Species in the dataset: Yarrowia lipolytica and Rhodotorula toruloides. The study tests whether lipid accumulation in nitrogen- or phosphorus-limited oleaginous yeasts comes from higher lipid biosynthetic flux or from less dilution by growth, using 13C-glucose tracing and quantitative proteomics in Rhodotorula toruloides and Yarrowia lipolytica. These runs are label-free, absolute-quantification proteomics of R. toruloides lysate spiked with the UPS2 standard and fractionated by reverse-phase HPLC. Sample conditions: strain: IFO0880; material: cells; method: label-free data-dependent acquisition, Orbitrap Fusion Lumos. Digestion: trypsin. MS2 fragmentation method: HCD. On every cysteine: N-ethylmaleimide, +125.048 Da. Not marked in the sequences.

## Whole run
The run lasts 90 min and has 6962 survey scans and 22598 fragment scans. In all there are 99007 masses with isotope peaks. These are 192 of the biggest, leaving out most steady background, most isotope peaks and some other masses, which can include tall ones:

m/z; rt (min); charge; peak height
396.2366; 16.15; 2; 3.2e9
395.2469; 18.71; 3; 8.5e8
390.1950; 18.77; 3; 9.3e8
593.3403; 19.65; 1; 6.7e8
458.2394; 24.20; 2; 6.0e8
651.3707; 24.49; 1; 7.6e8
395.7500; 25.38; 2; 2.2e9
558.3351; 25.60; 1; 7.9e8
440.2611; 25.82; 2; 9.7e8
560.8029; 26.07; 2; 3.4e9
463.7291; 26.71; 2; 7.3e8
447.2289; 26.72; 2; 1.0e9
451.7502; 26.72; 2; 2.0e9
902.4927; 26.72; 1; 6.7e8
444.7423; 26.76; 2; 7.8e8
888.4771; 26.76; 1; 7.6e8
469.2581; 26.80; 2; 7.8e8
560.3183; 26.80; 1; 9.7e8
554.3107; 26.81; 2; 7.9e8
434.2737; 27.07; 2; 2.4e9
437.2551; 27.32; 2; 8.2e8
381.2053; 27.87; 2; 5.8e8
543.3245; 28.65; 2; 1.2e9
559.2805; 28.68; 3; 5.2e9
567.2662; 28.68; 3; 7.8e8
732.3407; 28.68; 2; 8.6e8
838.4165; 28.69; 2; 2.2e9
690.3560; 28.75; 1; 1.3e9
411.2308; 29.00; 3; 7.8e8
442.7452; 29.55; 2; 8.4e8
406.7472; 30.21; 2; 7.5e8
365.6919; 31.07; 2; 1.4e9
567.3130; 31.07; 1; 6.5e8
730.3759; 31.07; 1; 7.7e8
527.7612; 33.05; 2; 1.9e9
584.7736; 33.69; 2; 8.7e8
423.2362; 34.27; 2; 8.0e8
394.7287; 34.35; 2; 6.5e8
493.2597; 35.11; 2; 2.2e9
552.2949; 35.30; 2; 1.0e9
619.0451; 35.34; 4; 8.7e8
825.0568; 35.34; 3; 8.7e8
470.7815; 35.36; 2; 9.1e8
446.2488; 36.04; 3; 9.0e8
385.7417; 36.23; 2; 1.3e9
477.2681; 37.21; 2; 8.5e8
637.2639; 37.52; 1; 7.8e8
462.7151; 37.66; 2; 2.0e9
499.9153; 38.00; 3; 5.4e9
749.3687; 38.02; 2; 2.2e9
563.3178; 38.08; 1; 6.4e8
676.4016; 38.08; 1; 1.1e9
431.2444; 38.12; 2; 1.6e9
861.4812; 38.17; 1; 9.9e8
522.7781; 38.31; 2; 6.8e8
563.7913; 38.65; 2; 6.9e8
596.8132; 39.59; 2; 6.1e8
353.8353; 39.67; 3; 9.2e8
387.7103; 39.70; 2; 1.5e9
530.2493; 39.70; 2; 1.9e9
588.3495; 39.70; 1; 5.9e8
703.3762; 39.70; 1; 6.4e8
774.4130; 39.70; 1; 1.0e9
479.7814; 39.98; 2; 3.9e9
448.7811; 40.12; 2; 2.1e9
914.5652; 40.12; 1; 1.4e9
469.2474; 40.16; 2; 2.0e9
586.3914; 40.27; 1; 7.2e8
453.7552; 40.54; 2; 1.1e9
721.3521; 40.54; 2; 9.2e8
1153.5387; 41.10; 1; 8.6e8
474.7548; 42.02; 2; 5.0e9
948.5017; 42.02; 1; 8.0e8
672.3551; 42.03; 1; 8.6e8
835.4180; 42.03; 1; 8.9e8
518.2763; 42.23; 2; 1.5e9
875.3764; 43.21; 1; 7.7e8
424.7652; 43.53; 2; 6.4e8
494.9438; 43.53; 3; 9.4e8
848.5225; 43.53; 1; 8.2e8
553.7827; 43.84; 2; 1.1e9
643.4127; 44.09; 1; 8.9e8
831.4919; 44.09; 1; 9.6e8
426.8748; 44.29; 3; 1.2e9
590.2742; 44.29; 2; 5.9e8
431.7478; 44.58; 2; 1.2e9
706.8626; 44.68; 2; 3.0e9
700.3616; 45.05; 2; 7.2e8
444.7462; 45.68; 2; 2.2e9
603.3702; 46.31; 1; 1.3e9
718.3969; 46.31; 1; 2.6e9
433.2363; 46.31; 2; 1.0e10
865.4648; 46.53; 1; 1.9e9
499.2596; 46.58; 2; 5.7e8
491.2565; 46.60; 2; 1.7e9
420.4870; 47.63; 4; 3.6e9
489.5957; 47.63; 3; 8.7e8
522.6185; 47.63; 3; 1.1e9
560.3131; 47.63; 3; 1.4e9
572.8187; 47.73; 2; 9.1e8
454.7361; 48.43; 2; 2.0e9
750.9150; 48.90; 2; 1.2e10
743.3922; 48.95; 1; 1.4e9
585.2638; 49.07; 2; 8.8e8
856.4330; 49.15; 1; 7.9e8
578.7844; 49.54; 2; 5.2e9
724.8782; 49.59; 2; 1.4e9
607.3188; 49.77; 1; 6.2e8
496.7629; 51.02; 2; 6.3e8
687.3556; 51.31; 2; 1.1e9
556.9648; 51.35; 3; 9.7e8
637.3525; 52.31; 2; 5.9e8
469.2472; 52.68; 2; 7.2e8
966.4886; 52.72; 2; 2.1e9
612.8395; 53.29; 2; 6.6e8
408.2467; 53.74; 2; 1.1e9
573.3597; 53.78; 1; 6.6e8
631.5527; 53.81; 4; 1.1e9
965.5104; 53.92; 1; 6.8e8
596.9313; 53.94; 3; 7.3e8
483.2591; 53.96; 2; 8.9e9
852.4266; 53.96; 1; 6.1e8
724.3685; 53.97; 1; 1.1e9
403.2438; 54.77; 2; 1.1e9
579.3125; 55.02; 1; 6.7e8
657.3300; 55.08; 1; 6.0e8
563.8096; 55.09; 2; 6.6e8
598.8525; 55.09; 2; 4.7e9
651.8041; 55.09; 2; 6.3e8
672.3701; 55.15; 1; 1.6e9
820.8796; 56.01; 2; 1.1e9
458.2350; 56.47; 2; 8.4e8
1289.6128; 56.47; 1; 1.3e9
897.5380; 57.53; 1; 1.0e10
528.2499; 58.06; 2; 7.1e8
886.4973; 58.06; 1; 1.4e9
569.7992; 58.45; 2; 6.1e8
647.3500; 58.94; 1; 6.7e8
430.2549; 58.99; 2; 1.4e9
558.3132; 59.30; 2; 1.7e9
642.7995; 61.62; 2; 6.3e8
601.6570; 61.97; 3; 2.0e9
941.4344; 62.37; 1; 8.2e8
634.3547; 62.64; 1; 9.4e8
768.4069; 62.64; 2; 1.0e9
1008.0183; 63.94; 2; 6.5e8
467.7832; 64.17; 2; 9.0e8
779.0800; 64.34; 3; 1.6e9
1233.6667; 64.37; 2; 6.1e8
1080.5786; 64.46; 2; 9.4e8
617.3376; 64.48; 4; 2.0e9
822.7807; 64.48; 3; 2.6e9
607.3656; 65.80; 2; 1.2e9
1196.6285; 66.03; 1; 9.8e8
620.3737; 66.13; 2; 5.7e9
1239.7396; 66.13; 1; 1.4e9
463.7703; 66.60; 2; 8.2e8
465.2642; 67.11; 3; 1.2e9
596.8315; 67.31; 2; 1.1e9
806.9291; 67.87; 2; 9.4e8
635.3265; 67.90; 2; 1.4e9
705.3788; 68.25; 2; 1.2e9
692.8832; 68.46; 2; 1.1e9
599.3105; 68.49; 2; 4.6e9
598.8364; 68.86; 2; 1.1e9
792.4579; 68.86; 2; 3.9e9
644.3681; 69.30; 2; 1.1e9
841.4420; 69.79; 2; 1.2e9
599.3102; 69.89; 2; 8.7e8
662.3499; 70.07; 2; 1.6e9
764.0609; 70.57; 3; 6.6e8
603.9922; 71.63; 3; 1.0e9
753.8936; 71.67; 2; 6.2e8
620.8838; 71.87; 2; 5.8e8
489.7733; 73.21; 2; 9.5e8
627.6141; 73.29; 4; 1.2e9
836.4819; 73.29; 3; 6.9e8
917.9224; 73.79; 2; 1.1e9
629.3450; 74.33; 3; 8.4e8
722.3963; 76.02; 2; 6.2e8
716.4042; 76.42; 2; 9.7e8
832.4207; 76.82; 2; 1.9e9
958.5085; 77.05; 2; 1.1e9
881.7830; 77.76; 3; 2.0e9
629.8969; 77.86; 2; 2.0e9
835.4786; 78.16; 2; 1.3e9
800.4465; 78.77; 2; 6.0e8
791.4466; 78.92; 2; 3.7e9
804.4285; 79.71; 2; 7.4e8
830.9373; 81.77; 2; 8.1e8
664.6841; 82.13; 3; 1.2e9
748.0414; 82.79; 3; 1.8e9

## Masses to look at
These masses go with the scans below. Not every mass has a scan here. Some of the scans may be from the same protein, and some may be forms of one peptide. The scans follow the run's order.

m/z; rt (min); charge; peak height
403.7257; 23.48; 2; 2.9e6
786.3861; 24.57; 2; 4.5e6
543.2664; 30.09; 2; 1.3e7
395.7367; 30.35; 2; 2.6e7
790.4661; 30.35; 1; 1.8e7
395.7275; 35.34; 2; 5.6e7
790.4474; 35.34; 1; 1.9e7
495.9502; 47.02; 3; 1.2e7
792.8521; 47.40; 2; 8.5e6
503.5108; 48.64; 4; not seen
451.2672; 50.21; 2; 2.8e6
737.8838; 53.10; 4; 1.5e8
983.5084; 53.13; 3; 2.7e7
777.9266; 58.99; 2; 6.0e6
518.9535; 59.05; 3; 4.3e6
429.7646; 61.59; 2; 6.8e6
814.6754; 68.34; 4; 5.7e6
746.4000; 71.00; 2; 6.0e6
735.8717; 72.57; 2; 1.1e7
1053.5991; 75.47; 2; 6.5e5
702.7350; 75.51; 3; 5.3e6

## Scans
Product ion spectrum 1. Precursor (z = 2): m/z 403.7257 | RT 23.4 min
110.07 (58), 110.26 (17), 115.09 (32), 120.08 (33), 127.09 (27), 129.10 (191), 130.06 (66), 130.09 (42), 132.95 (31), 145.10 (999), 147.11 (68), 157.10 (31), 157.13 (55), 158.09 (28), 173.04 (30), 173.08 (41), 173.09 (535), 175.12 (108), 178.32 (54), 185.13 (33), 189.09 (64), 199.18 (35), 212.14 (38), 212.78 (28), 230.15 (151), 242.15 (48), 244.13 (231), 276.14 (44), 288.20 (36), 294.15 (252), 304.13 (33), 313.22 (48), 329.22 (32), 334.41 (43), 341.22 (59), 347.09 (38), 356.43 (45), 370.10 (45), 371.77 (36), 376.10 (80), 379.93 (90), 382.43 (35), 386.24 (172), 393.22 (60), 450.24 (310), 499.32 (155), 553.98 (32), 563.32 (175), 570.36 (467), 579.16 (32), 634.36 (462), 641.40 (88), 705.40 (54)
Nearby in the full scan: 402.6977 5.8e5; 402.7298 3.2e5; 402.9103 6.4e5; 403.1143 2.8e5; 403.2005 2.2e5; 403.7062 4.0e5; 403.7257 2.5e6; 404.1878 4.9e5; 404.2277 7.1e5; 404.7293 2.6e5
Best match: TAALGVM[Oxidation]K
Estimated confidence: 99%
Source protein: AP complex subunit beta (FGENESH: predicted gene_13.143, A0A0K3CP35)
Identified fragments:
  145.10 a2
  173.09 b2
  570.36 y6-CH4SO
  634.36 y6
  450.24 y4
  294.15 y2
  244.13 b3
  129.10 y1-H2O
  563.32 y5
  386.24 y4-CH4SO
  499.32 y5-CH4SO
  230.15 y2-CH4SO
  641.40 y7-CH4SO
  147.11 y1
  393.22 y3
  341.22 internal ALGV
  157.13 internal AL-CO
  705.40 y7
  242.15 internal ALG
  276.14 y2-H2O
  130.09 y1-NH3
  304.13 internal GVM[Oxidation]
  185.13 internal AL
  329.22 y3-CH4SO
  157.10 internal GV

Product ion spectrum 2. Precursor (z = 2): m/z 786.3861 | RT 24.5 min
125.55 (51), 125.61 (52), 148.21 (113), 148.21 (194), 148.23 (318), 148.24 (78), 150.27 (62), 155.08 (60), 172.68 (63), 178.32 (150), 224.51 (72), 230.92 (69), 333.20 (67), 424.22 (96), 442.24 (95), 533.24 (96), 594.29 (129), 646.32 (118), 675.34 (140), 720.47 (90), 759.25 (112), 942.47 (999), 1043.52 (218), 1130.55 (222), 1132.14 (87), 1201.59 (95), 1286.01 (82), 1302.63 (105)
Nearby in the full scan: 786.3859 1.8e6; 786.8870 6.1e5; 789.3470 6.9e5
Best match: PTATASTPAGAPEASSR
Estimated confidence: 90%
Source protein: Small ribosomal subunit protein mS33 (FGENESH: predicted gene_7.183, A0A0K3CH63)
Identified fragments:
  942.47 y10
  1130.55 y12
  1043.52 y11
  646.32 y6
  1302.63 y14
  424.22 b5-H2O
  442.24 b5
  1201.59 y13

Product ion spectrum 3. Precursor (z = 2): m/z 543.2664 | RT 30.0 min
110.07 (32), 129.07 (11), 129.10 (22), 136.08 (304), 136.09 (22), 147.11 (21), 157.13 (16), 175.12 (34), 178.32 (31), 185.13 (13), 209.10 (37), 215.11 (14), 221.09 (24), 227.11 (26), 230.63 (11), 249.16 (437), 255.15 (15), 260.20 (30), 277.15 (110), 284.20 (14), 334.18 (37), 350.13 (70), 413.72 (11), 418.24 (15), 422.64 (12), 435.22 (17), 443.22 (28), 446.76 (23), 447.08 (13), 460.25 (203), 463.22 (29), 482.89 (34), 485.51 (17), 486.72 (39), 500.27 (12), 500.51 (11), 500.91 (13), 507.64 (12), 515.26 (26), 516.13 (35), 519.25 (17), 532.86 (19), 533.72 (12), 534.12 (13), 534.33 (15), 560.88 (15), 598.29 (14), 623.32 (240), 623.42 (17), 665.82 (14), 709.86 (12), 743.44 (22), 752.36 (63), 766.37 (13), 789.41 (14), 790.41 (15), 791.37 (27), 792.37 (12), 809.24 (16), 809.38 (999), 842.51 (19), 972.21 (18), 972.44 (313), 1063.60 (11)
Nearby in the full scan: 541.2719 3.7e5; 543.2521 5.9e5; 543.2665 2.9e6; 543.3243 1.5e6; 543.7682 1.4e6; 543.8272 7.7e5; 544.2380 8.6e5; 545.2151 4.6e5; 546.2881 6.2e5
Best match: IYGEYPSTR
Estimated confidence: 99%
Source protein: Proteasome subunit alpha type (Rt10032_c05g2280, A0A511KD17)
Identified fragments:
  809.38 y7
  249.16 a2
  972.44 y8
  136.08 imm Y
  623.32 y5
  460.25 y4
  277.15 b2
  350.13 internal YGE
  752.36 y6
  486.72 y8++
  334.18 b3
  175.12 y1
  463.22 b4
  443.22 y4-NH3
  791.37 y7-H2O
  221.09 internal YG
  435.22 a4
  230.63 y4++

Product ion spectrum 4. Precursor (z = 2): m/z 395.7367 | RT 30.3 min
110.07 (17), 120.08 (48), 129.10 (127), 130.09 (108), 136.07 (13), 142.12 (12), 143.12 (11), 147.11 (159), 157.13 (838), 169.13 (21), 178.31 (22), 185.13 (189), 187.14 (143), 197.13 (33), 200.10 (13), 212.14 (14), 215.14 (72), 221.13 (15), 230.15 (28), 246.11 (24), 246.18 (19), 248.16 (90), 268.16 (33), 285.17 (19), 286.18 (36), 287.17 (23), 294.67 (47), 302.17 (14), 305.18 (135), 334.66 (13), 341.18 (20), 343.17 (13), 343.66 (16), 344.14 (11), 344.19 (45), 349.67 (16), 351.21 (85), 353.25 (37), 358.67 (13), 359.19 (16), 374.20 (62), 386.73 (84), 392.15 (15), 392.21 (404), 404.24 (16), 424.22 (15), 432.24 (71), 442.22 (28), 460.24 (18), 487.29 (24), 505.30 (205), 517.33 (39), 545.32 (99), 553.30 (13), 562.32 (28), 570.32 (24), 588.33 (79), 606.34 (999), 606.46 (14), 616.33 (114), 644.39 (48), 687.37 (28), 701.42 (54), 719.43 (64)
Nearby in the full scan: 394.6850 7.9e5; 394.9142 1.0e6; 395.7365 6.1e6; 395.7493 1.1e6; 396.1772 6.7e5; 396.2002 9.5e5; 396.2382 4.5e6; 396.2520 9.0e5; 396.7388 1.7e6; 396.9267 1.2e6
Best match: ALTLSGTK
Estimated confidence: 99%
Source protein: BY PROTMAP: gi|472583548|gb|EMS21181.1| RNA splicing factor Pad-1 [Rhodosporidium toruloides NP11] gi|647396909|emb|CDR39598.1| RHTO0S04e06898g1_1 [Rhodosporidium toruloides] (FGENESH: predicted gene_1.278, A0A0K3C6Z3)
Identified fragments:
  606.34 y6
  157.13 a2
  392.21 y4
  505.30 y5
  185.13 b2
  147.11 y1
  187.14 internal LT-CO
  305.18 y3
  129.10 y1-H2O
  130.09 y1-NH3
  248.16 y2
  351.21 y7-H2O++
  386.73 precursor-H2O++
  588.33 y6-H2O
  215.14 internal LT
  719.43 y7
  374.20 y4-H2O
  701.42 y7-H2O
  294.67 y6-H2O++
  286.18 b3
  197.13 internal LT-H2O
  268.16 b3-H2O
  230.15 y2-H2O
  487.29 y5-H2O
  246.11 internal SGT
  287.17 y3-H2O
  359.19 internal TLSG
  302.17 internal TLS

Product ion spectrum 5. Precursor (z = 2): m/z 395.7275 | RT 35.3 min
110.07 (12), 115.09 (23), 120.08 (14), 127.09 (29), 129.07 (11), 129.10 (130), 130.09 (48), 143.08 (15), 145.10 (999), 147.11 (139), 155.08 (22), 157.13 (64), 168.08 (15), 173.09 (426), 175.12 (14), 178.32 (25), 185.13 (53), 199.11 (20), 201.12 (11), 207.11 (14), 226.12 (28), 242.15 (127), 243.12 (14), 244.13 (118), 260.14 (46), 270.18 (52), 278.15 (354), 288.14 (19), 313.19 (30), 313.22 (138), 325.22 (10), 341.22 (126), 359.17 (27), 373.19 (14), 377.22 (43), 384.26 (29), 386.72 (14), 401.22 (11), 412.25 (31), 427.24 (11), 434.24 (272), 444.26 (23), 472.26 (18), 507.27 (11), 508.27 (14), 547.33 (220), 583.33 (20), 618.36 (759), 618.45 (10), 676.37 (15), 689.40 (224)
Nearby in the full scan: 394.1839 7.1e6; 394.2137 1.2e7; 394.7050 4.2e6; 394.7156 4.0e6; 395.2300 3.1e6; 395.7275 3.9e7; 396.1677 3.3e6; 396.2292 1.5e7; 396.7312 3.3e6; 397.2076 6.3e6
Relative to scan 1, this peptide measures about 16.00 Da lighter. The peaks in common include scan 1's b2, b3 and y1. Shifted by that mass: that scan's y2 to 278.15, y3 to 377.22, y4 to 434.24, y5 to 547.33, y6 to 618.36.
Best match: TAALGVMK
Estimated confidence: 99%
Source protein: AP complex subunit beta (FGENESH: predicted gene_13.143, A0A0K3CP35)
Identified fragments:
  145.10 a2
  618.36 y6
  173.09 b2
  278.15 y2
  434.24 y4
  689.40 y7
  547.33 y5
  147.11 y1
  129.10 y1-H2O
  242.15 internal ALG
  341.22 internal ALGV
  244.13 b3
  157.13 internal AL-CO
  185.13 internal AL
  270.18 internal LGV
  130.09 y1-NH3
  260.14 y2-H2O
  377.22 y3
  313.19 internal AALG
  226.12 b3-H2O
  115.09 internal AA-CO
  155.08 b2-H2O
  288.14 internal GVM
  143.08 internal AA
  386.72 precursor-H2O++
  401.22 internal LGVM

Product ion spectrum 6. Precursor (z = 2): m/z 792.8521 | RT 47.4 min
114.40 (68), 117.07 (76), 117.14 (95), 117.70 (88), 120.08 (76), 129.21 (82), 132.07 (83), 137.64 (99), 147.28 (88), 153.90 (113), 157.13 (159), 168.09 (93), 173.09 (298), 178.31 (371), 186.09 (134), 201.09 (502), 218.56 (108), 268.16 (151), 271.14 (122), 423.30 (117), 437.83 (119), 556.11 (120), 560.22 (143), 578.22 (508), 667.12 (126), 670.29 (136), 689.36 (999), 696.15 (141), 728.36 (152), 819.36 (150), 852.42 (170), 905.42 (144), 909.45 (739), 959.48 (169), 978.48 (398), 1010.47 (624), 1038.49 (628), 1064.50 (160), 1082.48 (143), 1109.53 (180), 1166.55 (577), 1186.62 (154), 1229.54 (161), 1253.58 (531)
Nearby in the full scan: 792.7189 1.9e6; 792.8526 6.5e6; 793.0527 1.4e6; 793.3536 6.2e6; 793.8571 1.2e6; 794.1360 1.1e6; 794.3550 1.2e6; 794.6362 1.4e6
Best match: AEMSGAEGYPSWTAK
Estimated confidence: 99%
Source protein: BY PROTMAP: gi|472586608|gb|EMS24127.1| C6 transcription factor [Rhodosporidium toruloides NP11] gi|647398017|emb|CDR41567.1| RHTO0S06e03004g1_1 [Rhodosporidium toruloides] (FGENESH: predicted gene_3.306, A0A0K3C8E8)
Identified fragments:
  689.36 y6
  909.45 y8
  1038.49 y9
  1166.55 y11
  1253.58 y12
  201.09 b2
  173.09 a2
  1109.53 y10
  852.42 y7

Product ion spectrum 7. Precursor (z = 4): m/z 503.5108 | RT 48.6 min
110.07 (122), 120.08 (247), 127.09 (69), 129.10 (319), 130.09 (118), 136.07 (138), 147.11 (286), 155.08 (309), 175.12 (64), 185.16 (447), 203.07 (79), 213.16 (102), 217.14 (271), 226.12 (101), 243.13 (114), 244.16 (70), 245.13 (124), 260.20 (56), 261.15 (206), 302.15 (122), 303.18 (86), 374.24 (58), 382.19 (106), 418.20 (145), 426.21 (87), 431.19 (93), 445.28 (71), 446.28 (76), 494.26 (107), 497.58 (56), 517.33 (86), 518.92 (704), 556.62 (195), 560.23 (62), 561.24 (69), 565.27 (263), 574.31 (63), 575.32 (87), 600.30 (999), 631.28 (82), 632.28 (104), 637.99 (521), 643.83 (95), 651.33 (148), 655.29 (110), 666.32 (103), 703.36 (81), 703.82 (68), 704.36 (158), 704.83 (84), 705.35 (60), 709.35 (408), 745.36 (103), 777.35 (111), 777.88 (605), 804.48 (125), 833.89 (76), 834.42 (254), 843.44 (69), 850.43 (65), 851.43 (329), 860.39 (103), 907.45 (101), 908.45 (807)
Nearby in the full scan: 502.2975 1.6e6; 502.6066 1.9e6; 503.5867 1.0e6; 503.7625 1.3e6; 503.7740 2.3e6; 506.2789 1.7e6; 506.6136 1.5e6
Best match: VIMIHMENVHREEFVK
Estimated confidence: 99%
Source protein: AP complex subunit beta (FGENESH: predicted gene_13.143, A0A0K3CP35)
Identified fragments:
  600.30 y14+++
  518.92 y12+++
  777.88 y12++
  637.99 y15+++
  185.16 a2
  709.35 y11++
  129.10 y1-H2O
  147.11 y1
  217.14 internal IM-CO
  834.42 y13++
  120.08 imm F
  556.62 y13+++
  651.33 y5
  245.13 internal IM
  110.07 imm H
  130.09 y1-NH3
  382.19 internal MIH
  213.16 b2
  643.83 y10++

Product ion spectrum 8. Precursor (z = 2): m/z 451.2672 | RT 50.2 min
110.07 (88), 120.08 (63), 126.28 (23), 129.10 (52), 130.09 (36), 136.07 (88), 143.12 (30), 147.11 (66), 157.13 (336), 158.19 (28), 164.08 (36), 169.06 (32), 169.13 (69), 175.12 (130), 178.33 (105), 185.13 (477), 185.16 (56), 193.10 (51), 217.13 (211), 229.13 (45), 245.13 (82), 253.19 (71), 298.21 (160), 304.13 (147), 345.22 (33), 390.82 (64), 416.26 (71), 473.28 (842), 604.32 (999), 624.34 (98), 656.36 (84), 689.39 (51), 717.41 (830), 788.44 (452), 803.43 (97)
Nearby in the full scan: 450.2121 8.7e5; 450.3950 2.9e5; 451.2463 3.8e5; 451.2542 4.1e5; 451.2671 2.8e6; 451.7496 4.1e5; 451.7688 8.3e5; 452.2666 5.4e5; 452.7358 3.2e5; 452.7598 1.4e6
Best match: IAIMGAVAR
Estimated confidence: 99%
Source protein: AP complex subunit beta (FGENESH: predicted gene_13.143, A0A0K3CP35)
Identified fragments:
  604.32 y6
  473.28 y5
  717.41 y7
  185.13 b2
  788.44 y8
  157.13 a2
  217.13 internal IM-CO
  298.21 b3
  175.12 y1
  245.13 internal IM
  416.26 y4
  229.13 y2-NH3
  345.22 y3

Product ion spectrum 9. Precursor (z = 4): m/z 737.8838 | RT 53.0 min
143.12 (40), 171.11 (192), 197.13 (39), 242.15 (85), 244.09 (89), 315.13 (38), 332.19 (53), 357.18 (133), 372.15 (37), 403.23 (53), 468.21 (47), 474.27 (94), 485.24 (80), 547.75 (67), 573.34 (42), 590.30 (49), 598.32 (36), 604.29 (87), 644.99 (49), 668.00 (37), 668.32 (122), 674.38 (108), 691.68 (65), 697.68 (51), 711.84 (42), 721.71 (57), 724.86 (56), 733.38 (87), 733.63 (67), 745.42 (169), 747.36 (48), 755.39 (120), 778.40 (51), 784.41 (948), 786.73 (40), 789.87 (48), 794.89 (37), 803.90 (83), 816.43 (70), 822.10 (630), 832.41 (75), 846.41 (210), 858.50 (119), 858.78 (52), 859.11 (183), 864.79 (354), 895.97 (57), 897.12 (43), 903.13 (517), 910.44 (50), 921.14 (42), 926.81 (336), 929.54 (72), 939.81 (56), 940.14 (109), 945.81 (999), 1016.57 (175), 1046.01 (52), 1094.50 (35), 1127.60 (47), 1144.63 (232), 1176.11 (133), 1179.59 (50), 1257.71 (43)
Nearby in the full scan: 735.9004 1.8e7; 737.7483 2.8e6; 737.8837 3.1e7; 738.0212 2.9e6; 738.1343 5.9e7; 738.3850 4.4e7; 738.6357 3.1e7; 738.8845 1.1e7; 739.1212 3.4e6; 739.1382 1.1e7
Best match: LGADQISTSERPQGNHIQSALATVAAGQK
Estimated confidence: 99%
Source protein: AP complex subunit beta (FGENESH: predicted gene_13.143, A0A0K3CP35)
Identified fragments:
  945.81 y28+++
  784.41 y23+++
  822.10 y24+++
  903.13 y26+++
  864.79 y25+++
  926.81 y27+++
  1144.63 y12
  846.41 b16++
  171.11 b2
  1016.57 y11
  745.42 y8
  1176.11 y23++
  357.18 b4
  668.32 b7-NH3
  755.39 y22+++
  858.50 y9
  674.38 y7
  474.27 y5
  244.09 internal DQ
  733.38 precursor-H2O++++
  242.15 b3
  485.24 b5
  929.54 y10
  733.63 precursor-NH3++++
  895.97 y18++
  721.71 y21+++
  332.19 y3
  403.23 y4
  1046.01 b20++
  697.68 b20+++
  1179.59 b23-H2O++
  644.99 b18+++
  468.21 b5-NH3
  1127.60 y12-NH3
  1257.71 y13
  573.34 y6
  143.12 a2
  315.13 internal ADQ
  372.15 internal GADQ
  598.32 b6

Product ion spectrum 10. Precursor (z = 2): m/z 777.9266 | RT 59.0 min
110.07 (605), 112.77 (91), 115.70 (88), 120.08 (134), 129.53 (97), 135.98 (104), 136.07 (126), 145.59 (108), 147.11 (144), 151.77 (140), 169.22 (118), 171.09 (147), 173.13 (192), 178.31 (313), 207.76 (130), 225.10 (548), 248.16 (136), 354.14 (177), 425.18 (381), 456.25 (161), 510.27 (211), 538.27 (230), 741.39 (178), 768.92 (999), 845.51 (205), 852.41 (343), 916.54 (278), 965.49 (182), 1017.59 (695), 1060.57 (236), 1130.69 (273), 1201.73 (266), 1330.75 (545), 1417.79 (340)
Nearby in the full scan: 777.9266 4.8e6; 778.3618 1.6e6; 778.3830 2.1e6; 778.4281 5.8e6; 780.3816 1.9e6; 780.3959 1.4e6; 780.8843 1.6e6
Best match: HSEAITAAALQTLTK
Estimated confidence: 99%
Source protein: Cohesin-associated protein Pds5 (AAT19DRAFT_9437, A0A2T0A261)
Identified fragments:
  768.92 precursor-H2O++
  1017.59 y10
  110.07 imm H
  225.10 b2
  1330.75 y13
  425.18 b4
  852.41 b9
  1417.79 y14
  916.54 y9
  1130.69 y11
  1201.73 y12
  538.27 b5
  845.51 y8
  965.49 b10
  354.14 b3
  147.11 y1
  248.16 y2

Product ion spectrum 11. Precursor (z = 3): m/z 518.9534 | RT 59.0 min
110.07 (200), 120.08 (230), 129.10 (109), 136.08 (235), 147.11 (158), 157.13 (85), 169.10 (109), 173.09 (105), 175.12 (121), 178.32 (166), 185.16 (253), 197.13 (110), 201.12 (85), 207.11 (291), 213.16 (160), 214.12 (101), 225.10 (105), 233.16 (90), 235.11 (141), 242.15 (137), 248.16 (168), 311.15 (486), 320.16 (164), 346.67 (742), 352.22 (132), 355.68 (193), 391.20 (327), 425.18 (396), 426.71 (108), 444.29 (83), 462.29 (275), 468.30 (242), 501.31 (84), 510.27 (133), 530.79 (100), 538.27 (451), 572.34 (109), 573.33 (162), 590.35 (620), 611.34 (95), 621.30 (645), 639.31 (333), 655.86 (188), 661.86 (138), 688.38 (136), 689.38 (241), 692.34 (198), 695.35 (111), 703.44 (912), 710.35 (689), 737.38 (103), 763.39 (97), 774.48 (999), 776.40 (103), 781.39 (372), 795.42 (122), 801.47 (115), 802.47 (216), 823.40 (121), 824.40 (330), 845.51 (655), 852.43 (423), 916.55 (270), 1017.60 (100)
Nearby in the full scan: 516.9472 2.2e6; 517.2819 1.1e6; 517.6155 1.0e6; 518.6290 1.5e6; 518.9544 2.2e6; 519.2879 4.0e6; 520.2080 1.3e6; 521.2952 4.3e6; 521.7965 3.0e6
The same neutral mass as scan 10, at another charge and at about the same time. Shared peaks include that scan's b4, b5, b9, y1, y2, y8, y9 and y10.
Best match: HSEAITAAALQTLTK
Estimated confidence: 99%
Source protein: Cohesin-associated protein Pds5 (AAT19DRAFT_9437, A0A2T0A261)
Identified fragments:
  774.48 y7
  703.44 y6
  346.67 b7-H2O++
  710.35 b7
  845.51 y8
  621.30 b6-H2O
  590.35 y5
  311.15 b6-H2O++
  538.27 b5
  852.43 b9
  425.18 b4
  781.39 b8
  639.31 b6
  391.20 b8++
  462.29 y4
  916.55 y9
  110.07 imm H
  692.34 b7-H2O
  355.68 b7++
  248.16 y2
  320.16 b6++
  573.33 y5-NH3
  147.11 y1
  242.15 internal LQ
  510.27 a5
  352.22 y6++
  129.10 y1-H2O
  572.34 y5-H2O
  426.71 b9++
  225.10 b2
  173.09 internal TA
  214.12 internal AAA
  1017.60 y10

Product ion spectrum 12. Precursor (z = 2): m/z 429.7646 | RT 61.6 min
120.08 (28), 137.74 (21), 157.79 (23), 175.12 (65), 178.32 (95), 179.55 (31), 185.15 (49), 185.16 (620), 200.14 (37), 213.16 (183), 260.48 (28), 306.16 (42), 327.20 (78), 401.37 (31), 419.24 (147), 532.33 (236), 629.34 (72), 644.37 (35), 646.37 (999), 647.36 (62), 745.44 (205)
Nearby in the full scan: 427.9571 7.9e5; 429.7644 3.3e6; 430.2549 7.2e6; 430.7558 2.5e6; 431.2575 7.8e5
Best match: LVNLLMR
Estimated confidence: 99%
Source protein: Protein HGH1 homolog (FGENESH: predicted gene_2.451, A0A0K3CE18)
Identified fragments:
  646.37 y5
  185.16 a2
  532.33 y4
  745.44 y6
  213.16 b2
  419.24 y3
  327.20 b3
  629.34 y5-NH3
  175.12 y1
  306.16 y2

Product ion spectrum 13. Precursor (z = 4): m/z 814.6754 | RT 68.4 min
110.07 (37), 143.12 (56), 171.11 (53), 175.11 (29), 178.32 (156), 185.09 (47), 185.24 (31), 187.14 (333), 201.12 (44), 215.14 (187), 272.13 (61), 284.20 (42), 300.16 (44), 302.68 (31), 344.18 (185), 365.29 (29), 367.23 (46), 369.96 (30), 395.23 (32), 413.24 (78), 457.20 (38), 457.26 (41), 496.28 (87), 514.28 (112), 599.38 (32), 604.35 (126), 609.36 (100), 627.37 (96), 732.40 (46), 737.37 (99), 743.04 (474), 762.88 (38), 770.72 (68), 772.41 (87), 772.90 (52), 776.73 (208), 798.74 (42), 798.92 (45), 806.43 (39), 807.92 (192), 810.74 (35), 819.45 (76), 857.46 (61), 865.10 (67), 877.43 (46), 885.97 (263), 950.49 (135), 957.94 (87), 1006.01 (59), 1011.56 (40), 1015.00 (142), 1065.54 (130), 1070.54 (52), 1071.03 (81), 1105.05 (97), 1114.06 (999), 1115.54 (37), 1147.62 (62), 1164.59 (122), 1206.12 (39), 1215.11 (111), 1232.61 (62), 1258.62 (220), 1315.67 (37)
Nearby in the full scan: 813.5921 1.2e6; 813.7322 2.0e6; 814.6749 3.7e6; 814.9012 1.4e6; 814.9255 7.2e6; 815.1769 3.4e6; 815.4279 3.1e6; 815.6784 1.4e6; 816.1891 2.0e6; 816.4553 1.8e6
Best match: TIELGIISTTPTEEGVATTGHGTGLSGAPGFRK
Estimated confidence: 99%
Source protein: Proteasome subunit alpha type (Rt10032_c05g2280, A0A511KD17)
Identified fragments:
  1114.06 y23++
  743.04 y23+++
  187.14 a2
  885.97 y19++
  1258.62 y26++
  776.73 y24+++
  807.92 y17++
  215.14 b2
  344.18 b3
  1015.00 y21++
  950.49 y20++
  1065.54 y22++
  604.35 y5
  1164.59 y24++
  514.28 b5
  1215.11 y25++
  609.36 b6-H2O
  1105.05 y23-H2O++
  627.37 b6
  496.28 b5-H2O
  772.41 y16++
  413.24 internal IELG
  819.45 y8
  1147.62 y12
  857.46 y18++
  1006.01 y21-H2O++
  143.12 internal LG-CO
  171.11 internal LG
  732.40 y7
  798.92 y17-H2O++
  300.16 internal ELG
  201.12 internal IS
  284.20 internal LGI
  457.26 b4
  1011.56 b10-H2O
  1206.12 y25-H2O++
  110.07 imm H
  302.68 y5++

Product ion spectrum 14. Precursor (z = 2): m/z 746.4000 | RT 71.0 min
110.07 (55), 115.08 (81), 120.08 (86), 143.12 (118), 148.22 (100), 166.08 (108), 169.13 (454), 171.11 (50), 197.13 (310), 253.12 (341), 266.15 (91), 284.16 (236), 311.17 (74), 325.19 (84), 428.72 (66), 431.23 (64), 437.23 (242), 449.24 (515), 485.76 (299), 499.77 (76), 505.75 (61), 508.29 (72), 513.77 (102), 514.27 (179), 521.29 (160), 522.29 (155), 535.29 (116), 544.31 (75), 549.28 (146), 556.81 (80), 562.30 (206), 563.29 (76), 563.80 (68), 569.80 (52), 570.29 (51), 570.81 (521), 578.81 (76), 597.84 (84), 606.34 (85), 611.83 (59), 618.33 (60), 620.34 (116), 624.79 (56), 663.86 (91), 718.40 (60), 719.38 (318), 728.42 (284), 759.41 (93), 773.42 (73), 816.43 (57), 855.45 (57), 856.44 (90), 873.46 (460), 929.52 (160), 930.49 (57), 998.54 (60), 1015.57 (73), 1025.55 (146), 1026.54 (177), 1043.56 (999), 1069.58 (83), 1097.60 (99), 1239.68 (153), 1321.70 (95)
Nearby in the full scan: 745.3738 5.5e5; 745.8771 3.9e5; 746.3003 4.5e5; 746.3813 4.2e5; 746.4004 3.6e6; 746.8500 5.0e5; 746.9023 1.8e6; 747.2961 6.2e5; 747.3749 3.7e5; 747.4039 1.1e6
Best match: GLPVNHTPLNPVSF
Estimated confidence: 99%
Source protein: FGENESH: predicted gene_2.320 protein (FGENESH: predicted gene_2.320, A0A0K3C9V4)
Identified fragments:
  1043.56 b10
  570.81 b11++
  449.24 y4
  169.13 internal PV-CO
  253.12 y2
  719.38 b7
  197.13 internal PV
  284.16 internal PVS
  562.30 b11-NH3++
  1026.54 b10-NH3
  929.52 b9
  522.29 b10++
  1239.68 b12
  1025.55 b10-H2O
  143.12 a2
  620.34 b12++
  166.08 y1
  513.77 b10-NH3++
  1321.70 y12
  663.86 b13++
  266.15 internal PVS-H2O
  120.08 imm F
  325.19 internal PLN
  563.29 y5
  311.17 internal PVN
  1015.57 a10
  773.42 y7
  431.23 y4-H2O
  618.33 b6
  611.83 b12-NH3++
  816.43 b8
  110.07 imm H
  171.11 b2

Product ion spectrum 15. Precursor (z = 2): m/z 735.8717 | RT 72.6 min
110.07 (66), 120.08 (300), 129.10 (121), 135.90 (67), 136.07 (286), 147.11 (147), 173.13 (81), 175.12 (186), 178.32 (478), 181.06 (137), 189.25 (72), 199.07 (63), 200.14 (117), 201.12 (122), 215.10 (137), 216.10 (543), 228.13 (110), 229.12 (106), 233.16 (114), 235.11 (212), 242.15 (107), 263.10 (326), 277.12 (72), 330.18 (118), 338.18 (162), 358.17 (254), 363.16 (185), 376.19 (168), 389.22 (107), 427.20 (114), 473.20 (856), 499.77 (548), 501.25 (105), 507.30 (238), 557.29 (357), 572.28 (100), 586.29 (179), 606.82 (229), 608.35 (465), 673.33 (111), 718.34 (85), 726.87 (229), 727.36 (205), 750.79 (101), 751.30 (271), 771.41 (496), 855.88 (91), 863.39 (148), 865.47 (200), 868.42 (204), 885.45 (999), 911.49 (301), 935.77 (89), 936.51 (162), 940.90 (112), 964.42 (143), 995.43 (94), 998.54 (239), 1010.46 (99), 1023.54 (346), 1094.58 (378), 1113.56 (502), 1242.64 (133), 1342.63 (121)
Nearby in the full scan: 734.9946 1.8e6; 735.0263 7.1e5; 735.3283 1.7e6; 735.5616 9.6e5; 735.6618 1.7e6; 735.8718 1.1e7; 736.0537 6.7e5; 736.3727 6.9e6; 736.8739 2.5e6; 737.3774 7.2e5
Best match: [Gln->pyro-Glu]-QFVDLNYTGFRK
Estimated confidence: 99%
Source protein: FGENESH: predicted gene_16.167 protein (FGENESH: predicted gene_16.167, A0A0K3CS11)
Identified fragments:
  885.45 y7
  473.20 b4
  499.77 y8++
  1113.56 y9
  771.41 y6
  608.35 y5
  557.29 y9++
  120.08 imm F
  136.07 imm Y
  358.17 b3
  998.54 y8
  507.30 y4
  606.82 y10++
  726.87 precursor-H2O++
  727.36 precursor-NH3++
  868.42 y7-NH3
  586.29 b5
  863.39 b7
  147.11 y1
  215.10 internal VD
  201.12 internal DL-CO
  129.10 y1-H2O
  330.18 a3
  200.14 internal LN-CO
  228.13 internal LN
  229.12 internal DL

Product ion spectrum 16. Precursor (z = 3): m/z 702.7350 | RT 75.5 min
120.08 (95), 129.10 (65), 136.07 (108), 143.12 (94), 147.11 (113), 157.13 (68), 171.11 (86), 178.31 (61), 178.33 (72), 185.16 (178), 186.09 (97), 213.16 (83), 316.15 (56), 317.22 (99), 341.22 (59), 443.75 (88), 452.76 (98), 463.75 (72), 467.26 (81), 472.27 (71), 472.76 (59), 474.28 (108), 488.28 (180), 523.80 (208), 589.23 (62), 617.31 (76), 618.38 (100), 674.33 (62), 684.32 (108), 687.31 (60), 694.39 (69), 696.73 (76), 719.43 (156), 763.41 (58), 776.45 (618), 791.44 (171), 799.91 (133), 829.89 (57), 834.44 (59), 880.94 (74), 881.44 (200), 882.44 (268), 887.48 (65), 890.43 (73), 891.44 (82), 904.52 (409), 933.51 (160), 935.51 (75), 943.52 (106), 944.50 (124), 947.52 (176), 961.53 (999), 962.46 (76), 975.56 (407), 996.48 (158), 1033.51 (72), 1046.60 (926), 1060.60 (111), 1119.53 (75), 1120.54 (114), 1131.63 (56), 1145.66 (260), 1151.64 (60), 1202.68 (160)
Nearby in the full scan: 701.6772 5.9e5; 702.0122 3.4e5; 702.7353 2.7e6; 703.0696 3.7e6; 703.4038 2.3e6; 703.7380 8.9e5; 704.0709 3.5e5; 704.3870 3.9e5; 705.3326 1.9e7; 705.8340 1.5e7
Best match: LVQIEHALAAVGQGTTSLGIK
Estimated confidence: 99%
Source protein: Proteasome subunit alpha type (Rt10032_c05g2280, A0A511KD17)
Identified fragments:
  961.53 y10
  1046.60 b10
  776.45 y8
  904.52 b8
  975.56 b9
  1145.66 b11
  523.80 b10++
  488.28 b9++
  185.16 a2
  947.52 y19++
  791.44 b7
  1202.68 b12
  719.43 y7
  944.50 y10-NH3
  147.11 y1
  1060.60 y11
  943.52 y10-H2O
  618.38 y6
  317.22 y3
  452.76 b8++
  186.09 internal GQ
  143.12 internal AV-CO
  443.75 y9-H2O++
  171.11 internal AV
  213.16 b2
  696.73 precursor-H2O+++
  472.27 y10-H2O++
  694.39 b14++
  129.10 y1-H2O
  887.48 y9-NH3
  341.22 b3
  472.76 y10-NH3++
  1131.63 y12

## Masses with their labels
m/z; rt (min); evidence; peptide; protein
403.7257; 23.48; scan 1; TAALGVM[Oxidation]K; AP complex subunit beta (A0A0K3CP35)
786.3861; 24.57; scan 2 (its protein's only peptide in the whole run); PTATASTPAGAPEASSR; Small ribosomal subunit protein mS33 (A0A0K3CH63) (rests on one peptide)
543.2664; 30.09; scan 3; IYGEYPSTR; Proteasome subunit alpha type (A0A511KD17)
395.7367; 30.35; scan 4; ALTLSGTK; BY PROTMAP: gi|472583548|gb|EMS21181.1| RNA splicing factor Pad-1 [Rhodosporidium toruloides NP11] gi|647396909|emb|CDR39598.1| RHTO0S04e06898g1_1 [Rhodosporidium toruloides] (A0A0K3C6Z3)
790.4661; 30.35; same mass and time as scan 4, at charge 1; ALTLSGTK; BY PROTMAP: gi|472583548|gb|EMS21181.1| RNA splicing factor Pad-1 [Rhodosporidium toruloides NP11] gi|647396909|emb|CDR39598.1| RHTO0S04e06898g1_1 [Rhodosporidium toruloides] (A0A0K3C6Z3)
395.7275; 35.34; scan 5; TAALGVMK; AP complex subunit beta (A0A0K3CP35)
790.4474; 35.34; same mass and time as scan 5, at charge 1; TAALGVMK; AP complex subunit beta (A0A0K3CP35)
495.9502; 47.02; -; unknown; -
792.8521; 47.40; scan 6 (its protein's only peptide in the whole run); AEMSGAEGYPSWTAK; BY PROTMAP: gi|472586608|gb|EMS24127.1| C6 transcription factor [Rhodosporidium toruloides NP11] gi|647398017|emb|CDR41567.1| RHTO0S06e03004g1_1 [Rhodosporidium toruloides] (A0A0K3C8E8) (rests on one peptide)
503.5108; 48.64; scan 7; VIMIHMENVHREEFVK; AP complex subunit beta (A0A0K3CP35)
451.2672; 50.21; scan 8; IAIMGAVAR; AP complex subunit beta (A0A0K3CP35)
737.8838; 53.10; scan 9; LGADQISTSERPQGNHIQSALATVAAGQK; AP complex subunit beta (A0A0K3CP35)
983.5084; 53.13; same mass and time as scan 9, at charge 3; LGADQISTSERPQGNHIQSALATVAAGQK; AP complex subunit beta (A0A0K3CP35)
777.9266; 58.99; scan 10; HSEAITAAALQTLTK; Cohesin-associated protein Pds5 (A0A2T0A261)
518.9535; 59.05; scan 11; HSEAITAAALQTLTK; Cohesin-associated protein Pds5 (A0A2T0A261)
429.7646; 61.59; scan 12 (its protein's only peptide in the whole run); LVNLLMR; Protein HGH1 homolog (A0A0K3CE18) (rests on one peptide)
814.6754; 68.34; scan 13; TIELGIISTTPTEEGVATTGHGTGLSGAPGFRK; Proteasome subunit alpha type (A0A511KD17)
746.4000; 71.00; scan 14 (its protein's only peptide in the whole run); GLPVNHTPLNPVSF; FGENESH: predicted gene_2.320 protein (A0A0K3C9V4) (rests on one peptide)
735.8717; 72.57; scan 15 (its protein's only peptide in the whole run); [Gln->pyro-Glu]-QFVDLNYTGFRK; FGENESH: predicted gene_16.167 protein (A0A0K3CS11) (rests on one peptide)
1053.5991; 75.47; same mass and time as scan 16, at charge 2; LVQIEHALAAVGQGTTSLGIK; Proteasome subunit alpha type (A0A511KD17)
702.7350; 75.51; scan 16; LVQIEHALAAVGQGTTSLGIK; Proteasome subunit alpha type (A0A511KD17)

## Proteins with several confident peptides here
- Scans 1, 5, 7, 8 and 9: 4 peptides of AP complex subunit beta (FGENESH: predicted gene_13.143, A0A0K3CP35). These scans cover residues 140-147, 220-228, 262-277 and 586-614 of its 709 residues.
- Scans 3, 13 and 16: 3 peptides of Proteasome subunit alpha type (Rt10032_c05g2280, A0A511KD17). These scans cover residues 23-43, 104-112 and 212-244 of its 256 residues.